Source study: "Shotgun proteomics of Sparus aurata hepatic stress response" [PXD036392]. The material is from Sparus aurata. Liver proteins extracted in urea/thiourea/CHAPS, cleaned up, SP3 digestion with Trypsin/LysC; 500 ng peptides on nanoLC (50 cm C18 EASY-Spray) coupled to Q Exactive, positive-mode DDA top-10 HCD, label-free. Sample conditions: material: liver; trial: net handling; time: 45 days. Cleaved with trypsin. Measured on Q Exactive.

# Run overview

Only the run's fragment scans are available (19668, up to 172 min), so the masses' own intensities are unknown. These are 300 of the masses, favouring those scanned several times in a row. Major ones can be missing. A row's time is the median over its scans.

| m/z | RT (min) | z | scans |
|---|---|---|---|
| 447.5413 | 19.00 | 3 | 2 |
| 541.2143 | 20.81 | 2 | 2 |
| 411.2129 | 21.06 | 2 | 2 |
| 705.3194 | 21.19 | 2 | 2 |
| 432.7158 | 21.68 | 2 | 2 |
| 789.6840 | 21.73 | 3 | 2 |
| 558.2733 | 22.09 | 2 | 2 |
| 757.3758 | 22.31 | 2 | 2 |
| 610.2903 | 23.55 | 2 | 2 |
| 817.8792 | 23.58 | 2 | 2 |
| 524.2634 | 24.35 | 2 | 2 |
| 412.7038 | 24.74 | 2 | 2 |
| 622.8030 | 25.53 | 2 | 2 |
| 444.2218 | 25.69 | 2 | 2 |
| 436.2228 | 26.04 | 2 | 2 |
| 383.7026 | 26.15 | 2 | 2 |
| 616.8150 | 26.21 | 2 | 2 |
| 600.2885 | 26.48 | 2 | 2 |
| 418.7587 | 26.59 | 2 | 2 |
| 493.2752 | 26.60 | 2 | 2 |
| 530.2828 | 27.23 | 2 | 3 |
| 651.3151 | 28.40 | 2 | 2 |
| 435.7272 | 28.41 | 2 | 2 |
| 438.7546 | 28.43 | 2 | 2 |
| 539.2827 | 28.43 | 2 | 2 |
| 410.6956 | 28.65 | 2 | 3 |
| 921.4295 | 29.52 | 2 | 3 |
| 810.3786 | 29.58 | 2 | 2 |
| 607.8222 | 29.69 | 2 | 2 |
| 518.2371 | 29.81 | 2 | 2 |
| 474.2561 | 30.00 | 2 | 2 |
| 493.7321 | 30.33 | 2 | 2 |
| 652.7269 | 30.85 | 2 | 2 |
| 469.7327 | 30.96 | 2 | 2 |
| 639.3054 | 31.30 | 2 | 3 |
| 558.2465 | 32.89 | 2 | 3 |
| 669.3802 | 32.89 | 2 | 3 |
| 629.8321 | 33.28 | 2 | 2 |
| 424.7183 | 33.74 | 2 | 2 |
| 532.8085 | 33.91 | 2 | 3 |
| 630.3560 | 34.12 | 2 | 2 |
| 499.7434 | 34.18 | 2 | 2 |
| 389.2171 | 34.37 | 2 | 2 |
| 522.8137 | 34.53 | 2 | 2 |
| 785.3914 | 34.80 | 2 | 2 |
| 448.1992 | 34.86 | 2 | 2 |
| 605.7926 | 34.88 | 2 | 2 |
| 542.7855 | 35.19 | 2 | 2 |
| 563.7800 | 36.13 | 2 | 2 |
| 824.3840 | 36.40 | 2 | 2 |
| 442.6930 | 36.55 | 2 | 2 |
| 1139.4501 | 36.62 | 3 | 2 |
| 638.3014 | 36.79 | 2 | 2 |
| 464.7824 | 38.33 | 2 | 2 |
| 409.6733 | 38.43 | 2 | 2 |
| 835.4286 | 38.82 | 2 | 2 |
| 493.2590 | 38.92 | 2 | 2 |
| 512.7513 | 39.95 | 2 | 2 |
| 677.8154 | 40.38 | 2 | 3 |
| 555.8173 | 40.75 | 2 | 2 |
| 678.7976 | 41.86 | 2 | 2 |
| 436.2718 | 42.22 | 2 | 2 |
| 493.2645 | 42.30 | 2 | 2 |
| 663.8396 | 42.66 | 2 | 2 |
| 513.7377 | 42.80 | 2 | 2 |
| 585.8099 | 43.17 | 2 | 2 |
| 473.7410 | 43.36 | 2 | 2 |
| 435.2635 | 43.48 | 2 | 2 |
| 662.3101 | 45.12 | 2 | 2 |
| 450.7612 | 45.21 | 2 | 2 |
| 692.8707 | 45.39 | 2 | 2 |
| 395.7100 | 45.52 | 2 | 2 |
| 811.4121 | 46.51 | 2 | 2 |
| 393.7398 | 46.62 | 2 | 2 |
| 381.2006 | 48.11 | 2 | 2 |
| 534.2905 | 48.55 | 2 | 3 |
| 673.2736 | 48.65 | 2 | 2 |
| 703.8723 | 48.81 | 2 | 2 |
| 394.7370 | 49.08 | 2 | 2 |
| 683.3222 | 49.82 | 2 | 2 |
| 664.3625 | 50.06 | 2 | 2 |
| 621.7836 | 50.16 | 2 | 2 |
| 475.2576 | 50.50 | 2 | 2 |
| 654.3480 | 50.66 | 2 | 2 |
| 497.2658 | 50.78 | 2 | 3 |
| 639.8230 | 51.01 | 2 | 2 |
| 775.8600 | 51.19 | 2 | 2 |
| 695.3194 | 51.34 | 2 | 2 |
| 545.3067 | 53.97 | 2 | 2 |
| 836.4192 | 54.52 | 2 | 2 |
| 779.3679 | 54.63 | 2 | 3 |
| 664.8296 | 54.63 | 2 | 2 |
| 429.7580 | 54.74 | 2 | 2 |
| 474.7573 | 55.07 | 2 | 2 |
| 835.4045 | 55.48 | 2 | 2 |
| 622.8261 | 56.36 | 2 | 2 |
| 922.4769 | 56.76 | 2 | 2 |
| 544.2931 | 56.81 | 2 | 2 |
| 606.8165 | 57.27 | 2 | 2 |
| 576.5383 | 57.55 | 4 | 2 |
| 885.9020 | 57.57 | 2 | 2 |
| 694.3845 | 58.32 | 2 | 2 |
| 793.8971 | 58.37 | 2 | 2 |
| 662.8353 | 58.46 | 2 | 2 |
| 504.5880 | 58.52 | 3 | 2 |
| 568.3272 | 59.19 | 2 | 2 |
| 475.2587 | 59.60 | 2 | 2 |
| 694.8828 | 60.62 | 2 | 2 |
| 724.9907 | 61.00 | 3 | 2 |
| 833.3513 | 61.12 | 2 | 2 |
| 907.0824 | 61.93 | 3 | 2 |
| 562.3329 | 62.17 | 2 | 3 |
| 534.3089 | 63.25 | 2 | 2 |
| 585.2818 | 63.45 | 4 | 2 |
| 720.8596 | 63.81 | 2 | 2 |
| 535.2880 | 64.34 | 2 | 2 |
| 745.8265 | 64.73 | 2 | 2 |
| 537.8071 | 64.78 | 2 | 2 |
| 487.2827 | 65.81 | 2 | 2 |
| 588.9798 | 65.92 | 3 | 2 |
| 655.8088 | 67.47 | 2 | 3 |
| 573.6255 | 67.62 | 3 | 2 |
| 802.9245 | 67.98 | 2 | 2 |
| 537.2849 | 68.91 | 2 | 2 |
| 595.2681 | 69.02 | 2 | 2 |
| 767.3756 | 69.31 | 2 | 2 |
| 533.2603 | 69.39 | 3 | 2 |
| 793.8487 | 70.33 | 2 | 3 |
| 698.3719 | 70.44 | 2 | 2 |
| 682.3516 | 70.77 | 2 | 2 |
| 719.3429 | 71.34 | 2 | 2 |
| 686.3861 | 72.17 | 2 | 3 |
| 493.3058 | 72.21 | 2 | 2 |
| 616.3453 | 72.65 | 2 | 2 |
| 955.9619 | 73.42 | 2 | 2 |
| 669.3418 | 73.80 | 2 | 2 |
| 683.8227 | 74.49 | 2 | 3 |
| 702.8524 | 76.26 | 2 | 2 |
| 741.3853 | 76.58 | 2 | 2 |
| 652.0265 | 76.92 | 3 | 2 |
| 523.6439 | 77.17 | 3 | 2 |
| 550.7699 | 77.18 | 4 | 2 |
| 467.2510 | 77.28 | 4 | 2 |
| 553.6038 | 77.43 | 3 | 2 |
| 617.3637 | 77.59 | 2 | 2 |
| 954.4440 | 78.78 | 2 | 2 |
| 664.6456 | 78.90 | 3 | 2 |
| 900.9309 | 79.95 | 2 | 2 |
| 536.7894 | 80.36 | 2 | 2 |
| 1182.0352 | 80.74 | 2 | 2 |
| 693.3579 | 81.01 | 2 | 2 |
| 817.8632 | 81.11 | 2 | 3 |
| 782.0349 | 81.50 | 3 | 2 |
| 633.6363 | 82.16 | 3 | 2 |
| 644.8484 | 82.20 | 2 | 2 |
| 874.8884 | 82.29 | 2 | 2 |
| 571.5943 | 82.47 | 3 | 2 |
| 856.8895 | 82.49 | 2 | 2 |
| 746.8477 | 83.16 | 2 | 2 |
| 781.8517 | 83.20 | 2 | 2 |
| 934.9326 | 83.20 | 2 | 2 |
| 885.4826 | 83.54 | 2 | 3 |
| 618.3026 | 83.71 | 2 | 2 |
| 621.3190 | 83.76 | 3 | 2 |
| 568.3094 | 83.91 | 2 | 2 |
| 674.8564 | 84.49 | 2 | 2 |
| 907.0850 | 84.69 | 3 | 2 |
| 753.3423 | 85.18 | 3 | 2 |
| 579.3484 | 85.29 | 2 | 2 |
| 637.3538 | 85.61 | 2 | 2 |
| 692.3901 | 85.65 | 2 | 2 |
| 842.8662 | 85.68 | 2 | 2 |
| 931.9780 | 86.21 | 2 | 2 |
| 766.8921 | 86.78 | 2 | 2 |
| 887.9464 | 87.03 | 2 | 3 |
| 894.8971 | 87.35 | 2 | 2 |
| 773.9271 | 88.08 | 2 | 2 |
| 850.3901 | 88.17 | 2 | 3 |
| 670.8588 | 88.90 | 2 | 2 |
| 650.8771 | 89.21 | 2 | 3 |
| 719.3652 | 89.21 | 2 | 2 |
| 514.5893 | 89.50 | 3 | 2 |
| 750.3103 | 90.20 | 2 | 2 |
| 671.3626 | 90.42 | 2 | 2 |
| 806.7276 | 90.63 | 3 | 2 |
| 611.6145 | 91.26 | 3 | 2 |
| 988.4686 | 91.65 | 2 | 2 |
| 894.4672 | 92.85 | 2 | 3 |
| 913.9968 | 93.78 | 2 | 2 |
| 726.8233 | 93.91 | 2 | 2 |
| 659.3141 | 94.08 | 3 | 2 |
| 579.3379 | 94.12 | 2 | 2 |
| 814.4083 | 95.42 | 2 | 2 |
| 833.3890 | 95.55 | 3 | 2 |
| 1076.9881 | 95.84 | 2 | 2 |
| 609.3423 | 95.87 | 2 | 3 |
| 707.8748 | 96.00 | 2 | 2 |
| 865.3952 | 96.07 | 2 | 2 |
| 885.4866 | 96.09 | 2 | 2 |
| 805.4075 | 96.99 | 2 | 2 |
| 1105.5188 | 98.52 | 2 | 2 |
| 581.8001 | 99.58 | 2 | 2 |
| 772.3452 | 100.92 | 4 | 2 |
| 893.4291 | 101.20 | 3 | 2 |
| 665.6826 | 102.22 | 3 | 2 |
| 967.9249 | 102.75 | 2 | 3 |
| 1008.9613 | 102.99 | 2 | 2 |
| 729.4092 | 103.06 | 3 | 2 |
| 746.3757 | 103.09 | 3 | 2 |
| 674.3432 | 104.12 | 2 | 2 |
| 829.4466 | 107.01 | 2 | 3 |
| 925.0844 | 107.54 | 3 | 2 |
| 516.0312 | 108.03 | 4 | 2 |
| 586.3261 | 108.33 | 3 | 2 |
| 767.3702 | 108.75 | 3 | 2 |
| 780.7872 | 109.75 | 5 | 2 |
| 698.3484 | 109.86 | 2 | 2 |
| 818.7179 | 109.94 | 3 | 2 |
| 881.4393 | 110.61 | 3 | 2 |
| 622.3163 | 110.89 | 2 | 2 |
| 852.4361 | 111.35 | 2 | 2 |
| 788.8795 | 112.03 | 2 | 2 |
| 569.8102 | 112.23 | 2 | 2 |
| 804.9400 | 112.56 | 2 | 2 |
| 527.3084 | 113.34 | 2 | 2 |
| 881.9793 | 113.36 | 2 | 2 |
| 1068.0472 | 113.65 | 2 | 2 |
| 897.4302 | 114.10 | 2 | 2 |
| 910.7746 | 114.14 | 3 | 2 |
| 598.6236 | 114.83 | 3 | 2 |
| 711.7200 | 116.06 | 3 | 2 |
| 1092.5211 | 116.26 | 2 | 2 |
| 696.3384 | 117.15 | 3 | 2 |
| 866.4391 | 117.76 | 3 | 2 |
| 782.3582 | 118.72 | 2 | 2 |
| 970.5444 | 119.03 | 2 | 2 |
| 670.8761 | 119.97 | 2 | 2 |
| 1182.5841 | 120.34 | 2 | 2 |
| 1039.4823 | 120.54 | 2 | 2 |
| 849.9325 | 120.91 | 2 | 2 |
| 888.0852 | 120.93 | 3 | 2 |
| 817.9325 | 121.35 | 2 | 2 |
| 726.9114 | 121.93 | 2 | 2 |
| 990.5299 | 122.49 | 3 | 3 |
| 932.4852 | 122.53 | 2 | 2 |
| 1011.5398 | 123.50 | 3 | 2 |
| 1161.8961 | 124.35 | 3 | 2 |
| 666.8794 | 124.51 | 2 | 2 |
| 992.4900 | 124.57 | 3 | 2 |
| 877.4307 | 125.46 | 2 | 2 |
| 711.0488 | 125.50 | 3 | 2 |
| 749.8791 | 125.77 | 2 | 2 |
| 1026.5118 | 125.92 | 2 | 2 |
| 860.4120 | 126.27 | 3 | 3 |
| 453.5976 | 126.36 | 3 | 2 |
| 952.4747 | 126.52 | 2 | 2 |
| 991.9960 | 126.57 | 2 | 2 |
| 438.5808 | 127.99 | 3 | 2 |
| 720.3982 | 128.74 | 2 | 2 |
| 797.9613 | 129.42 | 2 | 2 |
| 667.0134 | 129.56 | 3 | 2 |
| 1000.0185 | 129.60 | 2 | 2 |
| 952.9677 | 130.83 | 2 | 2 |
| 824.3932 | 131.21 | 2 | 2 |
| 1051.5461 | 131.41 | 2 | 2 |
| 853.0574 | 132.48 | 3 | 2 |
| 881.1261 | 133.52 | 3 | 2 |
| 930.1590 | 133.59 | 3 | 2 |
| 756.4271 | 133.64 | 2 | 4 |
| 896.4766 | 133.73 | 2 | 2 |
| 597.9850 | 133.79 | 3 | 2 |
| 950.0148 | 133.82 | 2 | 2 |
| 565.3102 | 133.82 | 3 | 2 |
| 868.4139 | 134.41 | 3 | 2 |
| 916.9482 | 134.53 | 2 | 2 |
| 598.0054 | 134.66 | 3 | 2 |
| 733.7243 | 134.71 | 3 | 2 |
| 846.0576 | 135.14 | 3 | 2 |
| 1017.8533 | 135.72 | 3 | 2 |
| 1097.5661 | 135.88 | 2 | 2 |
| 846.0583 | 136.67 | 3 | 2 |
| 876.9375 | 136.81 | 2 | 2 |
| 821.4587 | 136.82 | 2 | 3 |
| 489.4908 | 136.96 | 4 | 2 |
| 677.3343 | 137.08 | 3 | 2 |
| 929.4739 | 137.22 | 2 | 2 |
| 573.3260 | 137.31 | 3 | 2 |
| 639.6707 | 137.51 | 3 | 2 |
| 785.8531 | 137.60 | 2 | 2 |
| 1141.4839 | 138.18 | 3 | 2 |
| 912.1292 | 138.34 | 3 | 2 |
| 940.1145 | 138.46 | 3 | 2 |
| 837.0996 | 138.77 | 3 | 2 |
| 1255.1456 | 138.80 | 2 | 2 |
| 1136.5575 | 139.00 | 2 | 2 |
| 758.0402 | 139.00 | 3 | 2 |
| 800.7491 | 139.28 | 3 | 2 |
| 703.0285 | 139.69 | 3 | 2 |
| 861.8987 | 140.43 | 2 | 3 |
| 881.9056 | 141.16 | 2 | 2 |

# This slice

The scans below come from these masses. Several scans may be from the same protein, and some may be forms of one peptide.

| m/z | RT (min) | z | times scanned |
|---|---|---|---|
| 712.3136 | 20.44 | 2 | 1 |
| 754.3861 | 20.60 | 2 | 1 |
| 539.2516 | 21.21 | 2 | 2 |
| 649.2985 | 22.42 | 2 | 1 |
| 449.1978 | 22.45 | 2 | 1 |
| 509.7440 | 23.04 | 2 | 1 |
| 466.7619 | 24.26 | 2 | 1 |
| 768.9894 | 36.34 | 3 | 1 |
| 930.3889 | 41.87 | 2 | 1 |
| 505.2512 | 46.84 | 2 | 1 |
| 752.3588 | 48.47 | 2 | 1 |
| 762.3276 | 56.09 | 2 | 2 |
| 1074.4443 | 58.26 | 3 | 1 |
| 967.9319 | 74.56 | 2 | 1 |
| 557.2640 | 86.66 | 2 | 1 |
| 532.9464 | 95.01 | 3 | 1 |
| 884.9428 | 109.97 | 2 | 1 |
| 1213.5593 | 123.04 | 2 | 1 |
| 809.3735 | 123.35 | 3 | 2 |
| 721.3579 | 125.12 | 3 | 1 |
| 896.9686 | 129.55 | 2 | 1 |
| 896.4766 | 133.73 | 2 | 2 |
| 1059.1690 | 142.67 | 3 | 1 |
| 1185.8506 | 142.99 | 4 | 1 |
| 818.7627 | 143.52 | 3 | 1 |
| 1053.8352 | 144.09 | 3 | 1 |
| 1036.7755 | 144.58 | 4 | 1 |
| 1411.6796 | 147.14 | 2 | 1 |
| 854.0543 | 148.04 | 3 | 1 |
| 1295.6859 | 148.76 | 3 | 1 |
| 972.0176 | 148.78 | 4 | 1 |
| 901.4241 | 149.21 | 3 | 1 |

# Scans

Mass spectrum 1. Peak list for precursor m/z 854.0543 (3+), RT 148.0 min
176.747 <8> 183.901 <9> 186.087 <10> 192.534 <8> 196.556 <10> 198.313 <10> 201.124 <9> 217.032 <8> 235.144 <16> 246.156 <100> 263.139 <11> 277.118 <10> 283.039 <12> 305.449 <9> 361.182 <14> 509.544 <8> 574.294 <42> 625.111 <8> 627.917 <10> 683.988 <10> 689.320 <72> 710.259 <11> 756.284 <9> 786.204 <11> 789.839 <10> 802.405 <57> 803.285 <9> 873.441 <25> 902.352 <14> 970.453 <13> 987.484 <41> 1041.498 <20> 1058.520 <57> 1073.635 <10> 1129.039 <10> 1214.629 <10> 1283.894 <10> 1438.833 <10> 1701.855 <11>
Annotated peaks:
246.156 y2
361.182 y3
574.294 y5
689.320 y6
802.405 y7
873.441 y8
987.484 y9
1058.520 y10
263.139 b2
902.352 b7
970.453 y9-NH3
1041.498 y10-NH3
235.144 a2
186.087 int. AN
201.124 int. SL
277.118 int. FE
Proposed peptide: VYDDDFFESLDGVANALDNVDAR [very high]

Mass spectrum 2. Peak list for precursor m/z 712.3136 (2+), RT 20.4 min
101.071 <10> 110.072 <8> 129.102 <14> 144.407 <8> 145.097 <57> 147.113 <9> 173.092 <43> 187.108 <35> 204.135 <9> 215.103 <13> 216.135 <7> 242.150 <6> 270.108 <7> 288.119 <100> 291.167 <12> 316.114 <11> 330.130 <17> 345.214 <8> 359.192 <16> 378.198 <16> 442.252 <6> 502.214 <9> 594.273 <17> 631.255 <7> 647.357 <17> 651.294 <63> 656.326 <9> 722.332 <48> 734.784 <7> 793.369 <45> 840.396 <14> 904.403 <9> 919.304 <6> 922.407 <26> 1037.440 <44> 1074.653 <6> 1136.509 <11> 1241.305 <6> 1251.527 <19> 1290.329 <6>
Annotated peaks:
147.113 y1
204.135 y2
291.167 y3
378.198 y4
594.273 y6
651.294 y7
722.332 y8
793.369 y9
922.407 y10
1037.440 y11
1136.509 y12
1251.527 y13
173.092 b2
288.119 b3
502.214 b5
631.255 b6
129.102 y1-H2O
187.108 y2-NH3
904.403 y10-H2O
270.108 b3-H2O
145.097 a2
215.103 int. DV
316.114 int. DEA
330.130 int. DVD
Proposed peptide: TADVDEAAGSESSGK [very high]

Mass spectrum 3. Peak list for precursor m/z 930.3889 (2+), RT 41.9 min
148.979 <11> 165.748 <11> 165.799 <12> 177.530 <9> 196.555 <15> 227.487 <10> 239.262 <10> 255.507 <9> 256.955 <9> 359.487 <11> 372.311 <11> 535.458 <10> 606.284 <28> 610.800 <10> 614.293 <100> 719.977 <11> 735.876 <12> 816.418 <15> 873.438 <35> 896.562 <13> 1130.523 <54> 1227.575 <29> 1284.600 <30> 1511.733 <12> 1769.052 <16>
Annotated peaks:
606.284 y5
816.418 y7
873.438 y8
1130.523 y10
1227.575 y11
614.293 y11++
1284.600 y12
Proposed peptide: EDEDSGPPC[Carbamidomethyl]GPISTNER [high]

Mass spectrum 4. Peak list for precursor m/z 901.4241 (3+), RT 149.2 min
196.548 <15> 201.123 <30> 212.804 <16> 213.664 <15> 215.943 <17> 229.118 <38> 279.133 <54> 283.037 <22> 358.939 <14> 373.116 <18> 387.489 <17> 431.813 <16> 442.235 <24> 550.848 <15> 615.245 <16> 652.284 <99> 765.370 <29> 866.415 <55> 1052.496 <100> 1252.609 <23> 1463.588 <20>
Annotated peaks:
279.133 y2
652.284 y5
765.370 y6
866.415 y7
1052.496 y8
1252.609 y10
229.118 b2
201.123 a2
Proposed peptide: VEAC[Carbamidomethyl]ETVADTLFNTVWTLGC[Carbamidomethyl]RPY [high]

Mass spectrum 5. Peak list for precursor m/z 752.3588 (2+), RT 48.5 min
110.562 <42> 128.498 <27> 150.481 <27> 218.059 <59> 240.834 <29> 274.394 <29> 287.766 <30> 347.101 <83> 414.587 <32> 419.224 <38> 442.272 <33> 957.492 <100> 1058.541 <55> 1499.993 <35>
Annotated peaks:
419.224 y4
957.492 y9
1058.541 y10
218.059 b2
347.101 b3
Proposed peptide: GC[Carbamidomethyl]EVTPDVNISGQK [high]

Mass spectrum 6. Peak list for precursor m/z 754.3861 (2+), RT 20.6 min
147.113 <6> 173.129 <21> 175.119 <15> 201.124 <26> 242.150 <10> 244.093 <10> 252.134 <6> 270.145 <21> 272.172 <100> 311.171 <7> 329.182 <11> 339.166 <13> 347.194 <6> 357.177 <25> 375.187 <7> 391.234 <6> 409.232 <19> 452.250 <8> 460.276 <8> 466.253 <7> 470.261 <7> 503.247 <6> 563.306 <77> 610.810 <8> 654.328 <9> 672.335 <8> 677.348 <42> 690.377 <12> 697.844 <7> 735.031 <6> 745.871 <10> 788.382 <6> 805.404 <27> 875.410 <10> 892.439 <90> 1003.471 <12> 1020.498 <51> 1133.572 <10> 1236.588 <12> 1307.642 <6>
Annotated peaks:
175.119 y1
272.172 y2
409.232 y3
466.253 y4
563.306 y5
677.348 y6
805.404 y7
892.439 y8
1020.498 y9
1133.572 y10
610.810 y11++
1307.642 y12
654.328 y12++
697.844 y13++
201.124 b2
375.187 b4
1236.588 b12
788.382 y7-NH3
875.410 y8-NH3
1003.471 y9-NH3
270.145 b3-H2O
357.177 b4-H2O
470.261 b5-H2O
173.129 a2
347.194 a4
745.871 parent-NH3++
242.150 int. LQ
311.171 int. SLQ-H2O
329.182 int. SLQ
Proposed peptide: LSSSLQSQNPGHPR [very high]

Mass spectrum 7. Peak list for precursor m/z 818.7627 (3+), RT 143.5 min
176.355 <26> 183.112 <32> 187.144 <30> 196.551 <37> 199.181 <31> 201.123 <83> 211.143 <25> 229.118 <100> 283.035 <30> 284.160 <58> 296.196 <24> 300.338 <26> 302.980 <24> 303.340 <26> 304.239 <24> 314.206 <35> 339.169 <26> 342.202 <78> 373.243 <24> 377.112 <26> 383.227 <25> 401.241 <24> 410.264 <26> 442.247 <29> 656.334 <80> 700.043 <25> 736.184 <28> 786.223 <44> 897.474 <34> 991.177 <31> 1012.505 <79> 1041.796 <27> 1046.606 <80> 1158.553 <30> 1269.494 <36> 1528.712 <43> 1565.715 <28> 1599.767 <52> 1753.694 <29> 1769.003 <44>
Annotated peaks:
656.334 y6
897.474 y8
1012.505 y9
1528.712 y14
1599.767 y15
229.118 b2
342.202 b3
201.123 a2
314.206 a3
401.241 int. STLV
Proposed peptide: LDLLSTLVASDNSIDQLSGDIHK [high]

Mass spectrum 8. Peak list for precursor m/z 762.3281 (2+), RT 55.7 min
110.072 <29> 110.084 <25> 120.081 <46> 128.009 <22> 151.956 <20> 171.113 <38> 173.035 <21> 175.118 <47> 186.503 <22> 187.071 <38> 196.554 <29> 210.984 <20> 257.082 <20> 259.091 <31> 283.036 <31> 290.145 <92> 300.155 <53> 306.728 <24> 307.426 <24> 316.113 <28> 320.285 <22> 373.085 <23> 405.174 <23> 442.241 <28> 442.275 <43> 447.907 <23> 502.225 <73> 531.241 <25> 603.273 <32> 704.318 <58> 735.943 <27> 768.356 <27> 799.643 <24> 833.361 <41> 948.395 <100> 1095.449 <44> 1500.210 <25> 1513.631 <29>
Annotated peaks:
175.118 y1
290.145 y2
405.174 y3
502.225 y4
603.273 y5
704.318 y6
833.361 y7
948.395 y8
1095.449 y9
171.113 b2
300.155 b3
187.071 int. GE
259.091 int. EE
316.113 int. GEE
120.081 immonium F
Proposed peptide: LGEEFDETTPDDR [very high]

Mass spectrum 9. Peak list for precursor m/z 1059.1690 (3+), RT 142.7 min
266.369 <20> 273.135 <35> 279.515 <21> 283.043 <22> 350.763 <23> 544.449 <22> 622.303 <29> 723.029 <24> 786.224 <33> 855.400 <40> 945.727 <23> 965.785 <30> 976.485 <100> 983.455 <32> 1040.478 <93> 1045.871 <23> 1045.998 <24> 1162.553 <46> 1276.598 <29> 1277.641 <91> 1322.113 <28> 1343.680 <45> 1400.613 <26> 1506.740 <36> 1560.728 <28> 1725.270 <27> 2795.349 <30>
Annotated peaks:
855.400 y7
983.455 y9
1040.478 y10
1343.680 b12
1506.740 b13
976.485 y10-CH4SO
1162.553 y11-CH4SO
1276.598 b23-NH3++
Proposed peptide: ISPFVSHNFSNLYSLENWGGATFDVAM[Oxidation]R [low]

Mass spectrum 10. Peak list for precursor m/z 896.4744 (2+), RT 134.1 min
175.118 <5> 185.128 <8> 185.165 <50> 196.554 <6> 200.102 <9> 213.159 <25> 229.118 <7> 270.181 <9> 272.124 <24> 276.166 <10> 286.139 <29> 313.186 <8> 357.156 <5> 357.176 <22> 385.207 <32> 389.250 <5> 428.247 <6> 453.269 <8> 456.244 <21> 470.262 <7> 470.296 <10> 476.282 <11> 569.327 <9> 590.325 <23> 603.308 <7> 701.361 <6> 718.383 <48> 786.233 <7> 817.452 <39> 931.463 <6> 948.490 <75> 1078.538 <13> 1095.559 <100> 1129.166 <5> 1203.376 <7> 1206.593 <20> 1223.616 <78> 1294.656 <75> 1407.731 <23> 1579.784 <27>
Annotated peaks:
175.118 y1
276.166 y2
389.250 y3
476.282 y4
590.325 y5
718.383 y6
817.452 y7
948.490 y8
1095.559 y9
1223.616 y10
1294.656 y11
1407.731 y12
1579.784 y14
213.159 b2
270.181 b3
385.207 b4
569.327 b6
701.361 y6-NH3
931.463 y8-NH3
1078.538 y9-NH3
1206.593 y10-NH3
603.308 y10-H2O++
185.165 a2
185.128 int. LA
200.102 int. AQ
229.118 int. DL
272.124 int. VGD
286.139 int. GDL
313.186 int. LAQ
357.176 int. GDLA
Proposed peptide: IVGDLAQFMVQNSLTR [very high]

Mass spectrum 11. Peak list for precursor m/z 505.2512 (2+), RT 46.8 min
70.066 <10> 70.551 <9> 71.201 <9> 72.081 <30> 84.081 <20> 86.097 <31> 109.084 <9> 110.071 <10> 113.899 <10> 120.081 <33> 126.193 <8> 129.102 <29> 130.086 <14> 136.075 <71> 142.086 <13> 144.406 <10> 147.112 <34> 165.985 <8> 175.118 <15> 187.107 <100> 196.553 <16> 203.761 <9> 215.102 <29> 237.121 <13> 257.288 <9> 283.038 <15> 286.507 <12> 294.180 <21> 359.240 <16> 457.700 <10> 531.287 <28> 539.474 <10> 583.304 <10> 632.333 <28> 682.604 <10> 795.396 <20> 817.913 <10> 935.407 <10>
Annotated peaks:
175.118 y1
359.240 y3
531.287 y5
632.333 y6
795.396 y7
215.102 b2
187.107 a2
72.081 immonium V
86.097 immonium L/I
136.075 immonium Y
Proposed peptide: DVYTGDALR [high]

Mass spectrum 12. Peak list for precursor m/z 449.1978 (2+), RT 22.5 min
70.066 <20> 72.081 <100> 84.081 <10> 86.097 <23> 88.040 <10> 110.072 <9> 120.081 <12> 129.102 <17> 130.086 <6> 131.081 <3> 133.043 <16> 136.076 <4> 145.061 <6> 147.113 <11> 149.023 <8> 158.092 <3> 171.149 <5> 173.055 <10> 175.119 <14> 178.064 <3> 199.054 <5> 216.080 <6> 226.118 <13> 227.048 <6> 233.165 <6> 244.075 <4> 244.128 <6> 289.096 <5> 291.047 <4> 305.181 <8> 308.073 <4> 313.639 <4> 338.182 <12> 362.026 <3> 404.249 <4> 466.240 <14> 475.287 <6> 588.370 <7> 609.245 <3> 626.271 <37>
Annotated peaks:
175.119 y1
338.182 y2
466.240 y3
626.271 y4
313.639 y4++
173.055 b2
158.092 y1-NH3
609.245 y4-NH3
88.040 a1
145.061 a2
244.128 a3
289.096 int. C[Carbamidomethyl]Q
72.081 immonium V
133.043 immonium C(cam)
136.076 immonium Y
Proposed peptide: DGVC[Carbamidomethyl]QYR [very high]

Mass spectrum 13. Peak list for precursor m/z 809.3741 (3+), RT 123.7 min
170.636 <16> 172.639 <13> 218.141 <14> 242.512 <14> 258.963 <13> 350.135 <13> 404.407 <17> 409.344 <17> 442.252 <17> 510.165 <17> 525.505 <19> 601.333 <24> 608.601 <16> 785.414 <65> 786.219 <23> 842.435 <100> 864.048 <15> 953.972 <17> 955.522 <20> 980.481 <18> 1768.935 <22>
Annotated peaks:
601.333 y5
785.414 y7
842.435 y8
955.522 y9
350.135 b3
Proposed peptide: SDFAQAC[Carbamidomethyl]ADAGVMFIGPSPETVR [low]

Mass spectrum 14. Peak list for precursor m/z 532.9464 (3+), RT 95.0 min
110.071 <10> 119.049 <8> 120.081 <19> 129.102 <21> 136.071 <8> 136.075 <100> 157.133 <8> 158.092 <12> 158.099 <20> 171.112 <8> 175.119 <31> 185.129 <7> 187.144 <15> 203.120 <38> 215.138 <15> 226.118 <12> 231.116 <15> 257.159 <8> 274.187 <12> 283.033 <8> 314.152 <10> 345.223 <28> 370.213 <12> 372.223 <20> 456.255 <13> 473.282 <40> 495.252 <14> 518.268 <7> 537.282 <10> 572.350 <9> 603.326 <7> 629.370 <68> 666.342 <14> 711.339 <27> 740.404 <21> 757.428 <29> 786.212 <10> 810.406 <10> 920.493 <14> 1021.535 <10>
Annotated peaks:
175.119 y1
274.187 y2
345.223 y3
473.282 y4
572.350 y5
629.370 y6
757.428 y7
920.493 y8
1021.535 y9
231.116 b2
158.092 y1-NH3
257.159 y2-NH3
456.255 y4-NH3
740.404 y7-NH3
203.120 a2
171.112 int. AV
187.144 int. TL-CO
215.138 int. TL
136.075 immonium Y
Proposed peptide: MVMTLTYQGVQAVR [very high]

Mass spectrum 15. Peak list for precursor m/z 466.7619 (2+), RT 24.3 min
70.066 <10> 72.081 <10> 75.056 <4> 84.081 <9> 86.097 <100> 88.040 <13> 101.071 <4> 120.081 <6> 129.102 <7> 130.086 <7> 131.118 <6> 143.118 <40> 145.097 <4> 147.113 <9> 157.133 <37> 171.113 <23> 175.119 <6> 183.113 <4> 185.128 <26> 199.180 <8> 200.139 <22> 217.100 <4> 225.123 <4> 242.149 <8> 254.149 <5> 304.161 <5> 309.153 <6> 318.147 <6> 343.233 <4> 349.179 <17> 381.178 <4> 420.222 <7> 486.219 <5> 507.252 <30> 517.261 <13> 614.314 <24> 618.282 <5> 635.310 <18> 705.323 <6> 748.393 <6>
Annotated peaks:
175.119 y1
420.222 y4
507.252 y5
635.310 y6
748.393 y7
185.128 b2
618.282 y6-NH3
309.153 y6-H2O++
157.133 a2
242.149 int. LQ
86.097 immonium L/I
101.071 immonium Q
Proposed peptide: ALLQSSASR [high]

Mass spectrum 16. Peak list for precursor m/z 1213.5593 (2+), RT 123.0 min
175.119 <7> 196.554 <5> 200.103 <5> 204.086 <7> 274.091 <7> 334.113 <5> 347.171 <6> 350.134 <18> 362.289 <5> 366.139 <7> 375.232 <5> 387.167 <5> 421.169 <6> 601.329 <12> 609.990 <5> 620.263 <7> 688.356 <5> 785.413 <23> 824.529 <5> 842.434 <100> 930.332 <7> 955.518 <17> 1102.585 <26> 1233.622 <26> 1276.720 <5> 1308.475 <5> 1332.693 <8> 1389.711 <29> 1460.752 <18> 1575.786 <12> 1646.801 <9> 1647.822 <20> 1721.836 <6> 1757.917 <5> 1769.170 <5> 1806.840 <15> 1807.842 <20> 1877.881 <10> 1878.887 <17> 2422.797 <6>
Annotated peaks:
175.119 y1
375.232 y3
601.329 y5
688.356 y6
785.413 y7
842.434 y8
955.518 y9
1102.585 y10
1233.622 y11
1332.693 y12
1389.711 y13
1460.752 y14
1575.786 y15
1646.801 y16
1806.840 y17
1877.881 y18
350.134 b3
421.169 b4
620.263 b6
200.103 int. AQ
347.171 int. FAQ
1807.842 y17 M+1
1878.887 y18 M+1
Proposed peptide: SDFAQAC[Carbamidomethyl]ADAGVMFIGPSPETVR [very high]

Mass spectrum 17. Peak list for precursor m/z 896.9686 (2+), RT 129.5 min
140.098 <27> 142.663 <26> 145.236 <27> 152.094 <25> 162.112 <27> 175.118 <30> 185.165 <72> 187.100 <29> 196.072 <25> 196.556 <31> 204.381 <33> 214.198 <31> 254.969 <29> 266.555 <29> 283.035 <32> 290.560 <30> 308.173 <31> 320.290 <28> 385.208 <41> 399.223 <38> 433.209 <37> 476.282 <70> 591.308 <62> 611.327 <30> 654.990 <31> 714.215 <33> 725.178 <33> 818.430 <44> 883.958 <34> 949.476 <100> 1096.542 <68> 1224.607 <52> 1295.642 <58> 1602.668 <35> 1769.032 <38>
Against scan 10, this peptide measures about 0.99 Da heavier. Shared peaks include scan 10's b4, y1 and y4. Shifted by that mass: that scan's y5 to 591.308, y7 to 818.430, y8 to 949.476, y9 to 1096.542, y10 to 1224.607.
Annotated peaks:
175.118 y1
476.282 y4
591.308 y5
818.430 y7
949.476 y8
1096.542 y9
1224.607 y10
1295.642 y11
385.208 b4
185.165 a2
Proposed peptide: IVGDLAQFMVQN[Deamidated]SLTR [very high]

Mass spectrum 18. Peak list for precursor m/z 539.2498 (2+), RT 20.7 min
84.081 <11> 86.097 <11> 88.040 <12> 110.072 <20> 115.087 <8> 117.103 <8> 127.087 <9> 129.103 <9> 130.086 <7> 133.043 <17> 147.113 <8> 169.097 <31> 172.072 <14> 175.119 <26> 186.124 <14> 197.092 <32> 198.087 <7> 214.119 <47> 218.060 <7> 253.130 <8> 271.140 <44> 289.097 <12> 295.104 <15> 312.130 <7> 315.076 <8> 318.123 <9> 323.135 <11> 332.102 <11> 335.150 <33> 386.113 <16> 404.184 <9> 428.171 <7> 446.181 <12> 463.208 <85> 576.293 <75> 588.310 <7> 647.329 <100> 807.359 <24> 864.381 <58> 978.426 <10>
Annotated peaks:
175.119 y1
335.150 y2
463.208 y3
576.293 y4
647.329 y5
807.359 y6
404.184 y6++
864.381 y7
978.426 y8
214.119 b2
271.140 b3
318.123 y2-NH3
446.181 y3-NH3
197.092 b2-NH3
253.130 b3-H2O
186.124 a2
172.072 int. NG
218.060 int. GC[Carbamidomethyl]
289.097 int. QC[Carbamidomethyl]
332.102 int. NGC[Carbamidomethyl]
86.097 immonium L/I
133.043 immonium C(cam)
Proposed peptide: VNGC[Carbamidomethyl]AIQC[Carbamidomethyl]R [very high]

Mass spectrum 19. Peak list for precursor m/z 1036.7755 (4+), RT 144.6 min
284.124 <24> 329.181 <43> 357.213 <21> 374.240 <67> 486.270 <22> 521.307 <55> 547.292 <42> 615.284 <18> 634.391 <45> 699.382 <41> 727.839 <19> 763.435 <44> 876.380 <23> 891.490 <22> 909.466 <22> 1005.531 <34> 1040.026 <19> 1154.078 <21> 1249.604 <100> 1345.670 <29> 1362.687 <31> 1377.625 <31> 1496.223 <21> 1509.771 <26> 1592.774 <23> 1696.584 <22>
Annotated peaks:
374.240 y3
521.307 y4
634.391 y5
763.435 y6
891.490 y7
1005.531 y8
1249.604 y10
1362.687 y11
329.181 b3
357.213 y3-NH3
1345.670 y11-NH3
486.270 int. PFLQ
699.382 int. PFLQNV
Proposed peptide: TNIPFLQNVLSNHQFLHSTVDTQFIDENQELFNLK [high]

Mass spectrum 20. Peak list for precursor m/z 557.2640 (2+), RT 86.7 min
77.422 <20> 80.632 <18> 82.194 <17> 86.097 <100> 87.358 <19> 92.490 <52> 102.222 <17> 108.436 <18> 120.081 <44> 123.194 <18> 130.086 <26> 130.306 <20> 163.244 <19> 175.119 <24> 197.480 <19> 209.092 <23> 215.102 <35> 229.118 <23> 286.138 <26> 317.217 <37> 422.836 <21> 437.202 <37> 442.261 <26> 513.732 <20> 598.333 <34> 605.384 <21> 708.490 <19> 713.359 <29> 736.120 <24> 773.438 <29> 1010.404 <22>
Annotated peaks:
175.119 y1
598.333 y4
713.359 y5
215.102 b2
286.138 b3
86.097 immonium L/I
120.081 immonium F
Proposed peptide: VDADDFLYR [very high]

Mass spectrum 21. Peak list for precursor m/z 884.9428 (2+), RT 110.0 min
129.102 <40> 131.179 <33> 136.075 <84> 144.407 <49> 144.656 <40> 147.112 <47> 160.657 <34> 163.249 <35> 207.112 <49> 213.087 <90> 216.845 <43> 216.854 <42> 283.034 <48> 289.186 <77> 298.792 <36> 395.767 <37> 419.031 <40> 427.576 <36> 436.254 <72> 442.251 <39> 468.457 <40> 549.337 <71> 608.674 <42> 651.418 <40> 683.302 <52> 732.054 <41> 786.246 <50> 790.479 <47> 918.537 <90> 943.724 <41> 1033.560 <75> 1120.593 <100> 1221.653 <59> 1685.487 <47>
Annotated peaks:
147.112 y1
289.186 y3
436.254 y4
549.337 y5
790.479 y8
918.537 y10
1033.560 y11
1120.593 y12
1221.653 y13
129.102 y1-H2O
207.112 a2
Proposed peptide: FSPDTTSDGAAGILFAAK [very high]

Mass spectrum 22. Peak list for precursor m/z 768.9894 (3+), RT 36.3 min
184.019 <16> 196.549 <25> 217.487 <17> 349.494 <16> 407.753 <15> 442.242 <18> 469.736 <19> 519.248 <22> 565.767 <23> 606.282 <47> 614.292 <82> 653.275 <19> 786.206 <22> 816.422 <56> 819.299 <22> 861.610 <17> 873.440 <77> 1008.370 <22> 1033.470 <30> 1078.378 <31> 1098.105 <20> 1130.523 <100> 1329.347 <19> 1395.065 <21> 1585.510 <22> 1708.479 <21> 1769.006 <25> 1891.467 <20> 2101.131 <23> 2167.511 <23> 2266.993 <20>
Compared with scan 3, the neutral mass is about 445.18 Da heavier. The peaks in common include that scan's y5, y7, y8, y10 and y11++.
Annotated peaks:
519.248 y4
606.282 y5
816.422 y7
873.440 y8
1033.470 y9
1130.523 y10
565.767 y10++
614.292 y11++
819.299 b7
1078.378 b10
Proposed peptide: DSDKEDEDSGPPC[Carbamidomethyl]GPISTNER [high]

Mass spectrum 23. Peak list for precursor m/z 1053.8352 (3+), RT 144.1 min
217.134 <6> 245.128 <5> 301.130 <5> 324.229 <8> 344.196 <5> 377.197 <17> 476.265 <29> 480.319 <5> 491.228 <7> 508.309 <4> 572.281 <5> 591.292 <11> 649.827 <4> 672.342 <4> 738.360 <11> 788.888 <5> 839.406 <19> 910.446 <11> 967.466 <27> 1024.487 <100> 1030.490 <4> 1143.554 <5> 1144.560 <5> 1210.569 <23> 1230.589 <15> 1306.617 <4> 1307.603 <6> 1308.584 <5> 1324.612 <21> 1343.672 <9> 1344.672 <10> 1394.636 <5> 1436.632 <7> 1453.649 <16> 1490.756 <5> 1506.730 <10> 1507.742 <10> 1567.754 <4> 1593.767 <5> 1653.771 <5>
Annotated peaks:
377.197 y3
476.265 y4
591.292 y5
738.360 y6
839.406 y7
910.446 y8
967.466 y9
1024.487 y10
1210.569 y11
1324.612 y12
1453.649 y13
1653.771 y15
1230.589 b11
1343.672 b12
672.342 b12++
1506.730 b13
1593.767 b14
1436.632 y13-NH3
217.134 int. PF-CO
245.128 int. PF
301.130 int. NW
344.196 int. PFV
1344.672 b12 M+1
1507.742 b13 M+1
Proposed peptide: ISPFVSHNFSNLYSLENWGGATFDVAMR [very high]

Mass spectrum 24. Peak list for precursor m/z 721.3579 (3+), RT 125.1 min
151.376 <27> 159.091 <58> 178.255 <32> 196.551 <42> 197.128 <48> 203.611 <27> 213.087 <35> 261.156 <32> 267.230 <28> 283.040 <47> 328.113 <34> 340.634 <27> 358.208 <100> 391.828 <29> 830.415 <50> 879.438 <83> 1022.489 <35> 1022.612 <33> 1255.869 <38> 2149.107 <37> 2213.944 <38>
Annotated peaks:
261.156 y2
358.208 y3
879.438 y7
197.128 b2-H2O
328.113 int. PDD
Proposed peptide: LTVPDDLAANC[Carbamidomethyl]IYMNLPNK [low]

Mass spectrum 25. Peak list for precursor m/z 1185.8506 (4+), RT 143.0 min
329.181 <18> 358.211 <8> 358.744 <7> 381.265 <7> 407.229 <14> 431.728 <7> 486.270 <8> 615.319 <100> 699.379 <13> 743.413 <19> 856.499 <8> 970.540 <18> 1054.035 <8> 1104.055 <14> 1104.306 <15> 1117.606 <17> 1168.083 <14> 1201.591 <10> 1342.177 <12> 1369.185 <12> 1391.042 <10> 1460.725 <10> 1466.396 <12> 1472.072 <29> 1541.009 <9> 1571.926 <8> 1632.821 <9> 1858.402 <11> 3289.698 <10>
Against scan 19, this peptide measures about 596.30 Da heavier. The peaks in common include that scan's b3. Shifted by that mass: scan 19's y3 to 970.540 (y8 here), y4 to 1117.606 (y9 here).
Annotated peaks:
615.319 y5
743.413 y6
856.499 y7
970.540 y8
1117.606 y9
1168.083 y19++
329.181 b3
358.211 int. IPF
486.270 int. PFLQ
699.379 int. PFLQNV
Proposed peptide: TNIPFLQNVLSNHQFLHSTVDTQFIDENQELFNLKPTQNR [low]

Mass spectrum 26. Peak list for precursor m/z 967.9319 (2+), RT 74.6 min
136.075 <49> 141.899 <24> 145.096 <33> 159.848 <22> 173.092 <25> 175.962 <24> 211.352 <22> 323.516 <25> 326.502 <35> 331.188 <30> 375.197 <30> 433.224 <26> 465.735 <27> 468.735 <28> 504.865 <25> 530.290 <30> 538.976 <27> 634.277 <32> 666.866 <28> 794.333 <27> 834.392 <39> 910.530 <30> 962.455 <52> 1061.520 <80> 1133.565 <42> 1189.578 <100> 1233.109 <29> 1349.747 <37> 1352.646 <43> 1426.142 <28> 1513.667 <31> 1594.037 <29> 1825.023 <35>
Annotated peaks:
375.197 y3
634.277 y6
834.392 y8
962.455 y9
1061.520 y10
1189.578 y12
1352.646 y13
173.092 b2
145.096 a2
136.075 immonium Y
Proposed peptide: TAYSC[Carbamidomethyl]YGAVQSLSGDAER [high]

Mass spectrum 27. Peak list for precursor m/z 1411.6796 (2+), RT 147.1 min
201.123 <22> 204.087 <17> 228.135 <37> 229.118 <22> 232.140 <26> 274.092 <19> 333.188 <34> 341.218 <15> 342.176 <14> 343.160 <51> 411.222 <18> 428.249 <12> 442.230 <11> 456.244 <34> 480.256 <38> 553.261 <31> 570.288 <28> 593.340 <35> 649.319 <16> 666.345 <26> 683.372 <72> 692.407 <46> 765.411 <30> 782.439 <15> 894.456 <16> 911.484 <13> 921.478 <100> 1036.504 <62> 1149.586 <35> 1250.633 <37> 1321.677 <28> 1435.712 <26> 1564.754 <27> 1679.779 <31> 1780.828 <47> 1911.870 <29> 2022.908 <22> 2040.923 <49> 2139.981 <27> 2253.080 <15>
Annotated peaks:
232.140 y2
333.188 y3
480.256 y4
593.340 y5
692.407 y6
921.478 y9
1036.504 y10
1149.586 y11
1250.633 y12
1321.677 y13
1435.712 y14
1564.754 y15
1679.779 y16
1780.828 y17
1911.870 y18
2040.923 y19
2139.981 y20
2253.080 y21
229.118 b2
343.160 b3
456.244 b4
570.288 b5
683.372 b6
782.439 b7
911.484 b8
2022.908 y19-H2O
553.261 b5-NH3
666.345 b6-NH3
765.411 b7-NH3
894.456 b8-NH3
201.123 a2
428.249 a4
228.135 int. LN
341.218 int. LNL
342.176 int. NLN
Proposed peptide: DLNLNLVEMTDENATLDGGDVLFTGR [very high]

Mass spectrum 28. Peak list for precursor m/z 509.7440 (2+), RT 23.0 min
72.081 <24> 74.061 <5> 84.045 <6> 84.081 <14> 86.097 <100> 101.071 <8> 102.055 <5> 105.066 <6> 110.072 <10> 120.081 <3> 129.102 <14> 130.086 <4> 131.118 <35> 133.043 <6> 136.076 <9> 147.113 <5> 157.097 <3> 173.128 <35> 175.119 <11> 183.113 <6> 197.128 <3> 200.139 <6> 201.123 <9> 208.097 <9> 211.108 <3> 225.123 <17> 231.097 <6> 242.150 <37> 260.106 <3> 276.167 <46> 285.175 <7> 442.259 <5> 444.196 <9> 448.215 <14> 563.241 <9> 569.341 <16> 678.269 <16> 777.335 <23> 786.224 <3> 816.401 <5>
Annotated peaks:
175.119 y1
276.167 y2
448.215 y4
563.241 y5
678.269 y6
777.335 y7
242.150 b2
444.196 y8-H2O++
225.123 b2-NH3
72.081 immonium V
74.061 immonium T
84.045 immonium Q-NH3
86.097 immonium L/I
101.071 immonium Q
Proposed peptide: LQVDDGDTR [very high]

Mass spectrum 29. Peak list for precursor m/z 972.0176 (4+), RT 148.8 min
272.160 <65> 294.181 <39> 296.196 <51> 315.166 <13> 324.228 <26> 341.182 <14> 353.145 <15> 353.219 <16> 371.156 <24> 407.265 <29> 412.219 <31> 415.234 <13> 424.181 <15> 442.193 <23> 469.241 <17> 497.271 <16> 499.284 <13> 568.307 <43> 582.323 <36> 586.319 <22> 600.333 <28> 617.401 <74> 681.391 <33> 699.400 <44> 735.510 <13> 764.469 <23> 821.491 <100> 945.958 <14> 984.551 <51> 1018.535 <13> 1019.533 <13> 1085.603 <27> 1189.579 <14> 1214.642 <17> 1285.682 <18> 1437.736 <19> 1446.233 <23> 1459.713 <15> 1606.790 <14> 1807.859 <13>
Annotated peaks:
294.181 y2
407.265 y3
617.401 y5
764.469 y6
821.491 y7
984.551 y8
1085.603 y9
1214.642 y10
1285.682 y11
1446.233 y27++
272.160 b3
600.333 b7
699.400 b8
582.323 b7-H2O
681.391 b8-H2O
296.196 int. VPV
315.166 int. SAGV
324.228 int. PII
353.219 int. GVPV
371.156 int. PGTD
415.234 int. GFPI
442.193 int. PGTDA
Proposed peptide: SLAISAGVPVVPGTDAPIASLHEAQAFAETYGFPIIFK [high]

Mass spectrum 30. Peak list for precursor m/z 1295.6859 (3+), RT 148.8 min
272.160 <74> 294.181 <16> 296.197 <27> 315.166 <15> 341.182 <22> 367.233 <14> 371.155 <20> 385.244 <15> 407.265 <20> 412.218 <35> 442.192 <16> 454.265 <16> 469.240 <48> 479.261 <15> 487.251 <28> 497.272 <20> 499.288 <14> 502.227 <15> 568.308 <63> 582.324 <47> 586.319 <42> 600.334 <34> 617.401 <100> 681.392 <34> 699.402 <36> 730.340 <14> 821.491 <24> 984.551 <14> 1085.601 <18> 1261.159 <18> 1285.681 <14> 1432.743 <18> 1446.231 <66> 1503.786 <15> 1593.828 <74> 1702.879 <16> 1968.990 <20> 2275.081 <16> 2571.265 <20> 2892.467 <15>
Same neutral mass as scan 29, at another charge and at about the same time. Recurring here: scan 29's y2, y3, y5, y7, y8, y9, y11 and y27++.
Annotated peaks:
294.181 y2
407.265 y3
617.401 y5
821.491 y7
984.551 y8
1085.601 y9
1285.681 y11
1432.743 y12
1503.786 y13
1702.879 y15
1968.990 y17
1261.159 y23++
1446.231 y27++
1593.828 y30++
272.160 b3
385.244 b4
600.334 b7
699.402 b8
367.233 b4-H2O
454.265 b5-H2O
582.324 b7-H2O
681.392 b8-H2O
296.197 int. VPV
315.166 int. SAGV
371.155 int. PGTD
442.192 int. PGTDA
Proposed peptide: SLAISAGVPVVPGTDAPIASLHEAQAFAETYGFPIIFK [high]

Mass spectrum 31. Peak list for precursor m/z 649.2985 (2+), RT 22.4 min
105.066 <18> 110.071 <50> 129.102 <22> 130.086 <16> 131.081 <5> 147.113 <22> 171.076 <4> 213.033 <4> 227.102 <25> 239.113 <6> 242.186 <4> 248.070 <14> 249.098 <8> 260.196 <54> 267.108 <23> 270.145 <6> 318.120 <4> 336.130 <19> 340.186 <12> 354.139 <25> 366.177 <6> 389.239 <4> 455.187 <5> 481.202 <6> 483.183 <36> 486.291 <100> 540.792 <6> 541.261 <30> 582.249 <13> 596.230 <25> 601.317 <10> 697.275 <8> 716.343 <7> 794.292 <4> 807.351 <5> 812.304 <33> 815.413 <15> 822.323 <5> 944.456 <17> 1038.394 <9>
Annotated peaks:
147.113 y1
260.196 y2
389.239 y3
486.291 y4
601.317 y5
716.343 y6
815.413 y7
944.456 y8
541.261 y9++
354.139 b3
483.183 b4
582.249 b5
697.275 b6
812.304 b7
455.187 b8++
1038.394 b9
129.102 y1-H2O
130.086 y1-NH3
242.186 y2-H2O
336.130 b3-H2O
794.292 b7-H2O
227.102 int. PE
239.113 int. EH-CO
249.098 int. EH-H2O
267.108 int. EH
340.186 int. PEL
366.177 int. HEV
481.202 int. HEVD
110.071 immonium H
Proposed peptide: SEHEVDDPELK [very high]

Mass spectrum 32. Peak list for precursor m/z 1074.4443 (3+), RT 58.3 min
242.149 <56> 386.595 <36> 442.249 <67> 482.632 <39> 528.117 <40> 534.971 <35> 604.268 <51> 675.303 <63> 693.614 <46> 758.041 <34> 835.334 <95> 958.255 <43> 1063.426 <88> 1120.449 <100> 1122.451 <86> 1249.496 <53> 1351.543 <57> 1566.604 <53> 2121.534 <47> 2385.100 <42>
Annotated peaks:
604.268 y5
675.303 y6
835.334 y7
1063.426 y9
1120.449 y10
1249.496 y11
1566.604 y14
242.149 b2
Proposed peptide: LQSTSEEQTC[Carbamidomethyl]QYQATDTEGPMC[Carbamidomethyl]ANEADR selected as M+1 [high]

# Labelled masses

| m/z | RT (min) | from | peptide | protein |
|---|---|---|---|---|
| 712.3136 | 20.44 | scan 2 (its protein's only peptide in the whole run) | TADVDEAAGSESSGK | DPY19L1 (rests on one peptide) |
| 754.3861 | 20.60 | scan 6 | LSSSLQSQNPGHPR | SRP72 |
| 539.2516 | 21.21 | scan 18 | VNGC[Carbamidomethyl]AIQC[Carbamidomethyl]R | Pyruvate carboxylase (A0A671YZ76) |
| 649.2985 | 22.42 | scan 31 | SEHEVDDPELK | pa2g4b |
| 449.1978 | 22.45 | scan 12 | DGVC[Carbamidomethyl]QYR | PLA2G12B |
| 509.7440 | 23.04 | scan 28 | LQVDDGDTR | DDO |
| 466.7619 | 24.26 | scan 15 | ALLQSSASR | pa2g4b |
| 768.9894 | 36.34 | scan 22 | DSDKEDEDSGPPC[Carbamidomethyl]GPISTNER | PSME1 |
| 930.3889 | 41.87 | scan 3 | EDEDSGPPC[Carbamidomethyl]GPISTNER | PSME1 |
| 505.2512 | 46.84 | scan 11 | DVYTGDALR | PSMB1 |
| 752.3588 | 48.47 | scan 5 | GC[Carbamidomethyl]EVTPDVNISGQK | FERMT2 |
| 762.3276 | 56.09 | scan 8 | LGEEFDETTPDDR | FABP7 |
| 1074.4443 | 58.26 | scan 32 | LQSTSEEQTC[Carbamidomethyl]QYQATDTEGPMC[Carbamidomethyl]ANEADR selected as M+1 | ACOT11 |
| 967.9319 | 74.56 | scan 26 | TAYSC[Carbamidomethyl]YGAVQSLSGDAER | NOMO2 |
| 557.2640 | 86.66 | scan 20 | VDADDFLYR | ACOT11 |
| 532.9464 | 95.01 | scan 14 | MVMTLTYQGVQAVR | FABP7 |
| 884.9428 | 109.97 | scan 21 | FSPDTTSDGAAGILFAAK | DDO |
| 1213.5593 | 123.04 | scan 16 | SDFAQAC[Carbamidomethyl]ADAGVMFIGPSPETVR | Pyruvate carboxylase (A0A671YZ76) |
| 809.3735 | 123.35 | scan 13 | SDFAQAC[Carbamidomethyl]ADAGVMFIGPSPETVR (uncertain) | Pyruvate carboxylase (A0A671YZ76), if the peptide is right |
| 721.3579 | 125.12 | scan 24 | LTVPDDLAANC[Carbamidomethyl]IYMNLPNK (uncertain) | DDAH1, if the peptide is right |
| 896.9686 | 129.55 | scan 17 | IVGDLAQFMVQN[Deamidated]SLTR | Pyruvate carboxylase (A0A671YZ76) |
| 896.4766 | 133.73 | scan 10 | IVGDLAQFMVQNSLTR | Pyruvate carboxylase (A0A671YZ76) |
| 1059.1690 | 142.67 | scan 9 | ISPFVSHNFSNLYSLENWGGATFDVAM[Oxidation]R (uncertain) | Pyruvate carboxylase (A0A671YZ76), if the peptide is right |
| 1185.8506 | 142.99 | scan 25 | TNIPFLQNVLSNHQFLHSTVDTQFIDENQELFNLKPTQNR (uncertain) | Pyruvate carboxylase (A0A671YZ76), if the peptide is right |
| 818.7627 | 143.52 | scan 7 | LDLLSTLVASDNSIDQLSGDIHK | LRRC47 |
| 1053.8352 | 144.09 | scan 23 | ISPFVSHNFSNLYSLENWGGATFDVAMR | Pyruvate carboxylase (A0A671YZ76) |
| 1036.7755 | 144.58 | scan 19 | TNIPFLQNVLSNHQFLHSTVDTQFIDENQELFNLK | Pyruvate carboxylase (A0A671YZ76) |
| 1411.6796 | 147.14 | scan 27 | DLNLNLVEMTDENATLDGGDVLFTGR | DDAH1 |
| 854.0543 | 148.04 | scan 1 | VYDDDFFESLDGVANALDNVDAR | uba1 |
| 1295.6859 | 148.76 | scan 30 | SLAISAGVPVVPGTDAPIASLHEAQAFAETYGFPIIFK | Pyruvate carboxylase (A0A671YZ76) |
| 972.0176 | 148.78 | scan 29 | SLAISAGVPVVPGTDAPIASLHEAQAFAETYGFPIIFK | Pyruvate carboxylase (A0A671YZ76) |
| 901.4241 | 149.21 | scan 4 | VEAC[Carbamidomethyl]ETVADTLFNTVWTLGC[Carbamidomethyl]RPY | PLA2G12B |

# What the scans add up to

- Scans 3 and 22: 2 peptides of Proteasome activator complex subunit 1 (PSME1, A0A671VJV3). These scans cover residues 114-134 of its 274 residues.
- Scans 4 and 12: 2 peptides of Group XIIB secretory phospholipase A2-like protein (PLA2G12B, A0A671TP37). These scans cover residues 80-86 and 173-195 of its 213 residues.
- Scans 8 and 14: 2 peptides of Cellular retinoic acid-binding protein 1 (FABP7, A0A671TSV1). These scans cover residues 67-79 and 114-127 of its 132 residues.
- Scans 10, 16, 17, 18, 19, 23, 29 and 30: 6 peptides of Pyruvate carboxylase (PC, A0A671YZ76). These scans cover residues 132-154, 164-201, 376-384, 464-498, 597-624 and 920-935 of its 1186 residues. Scans 9, 13 and 25 may belong here too.
- Scans 15 and 31: 2 peptides of Proliferation-associated 2G4, b (pa2g4b, A0A671VN43). These scans cover residues 345-364 of its 392 residues.
- Scans 20 and 32: 2 peptides of Acyl-coenzyme A thioesterase 11 (ACOT11, A0A671XTR2). These scans cover residues 454-462 and 586-613 of its 623 residues.
- Scans 21 and 28: 2 peptides of D-aspartate oxidase (DDO, A0A671W8U3). These scans cover residues 38-55 and 244-252 of its 338 residues.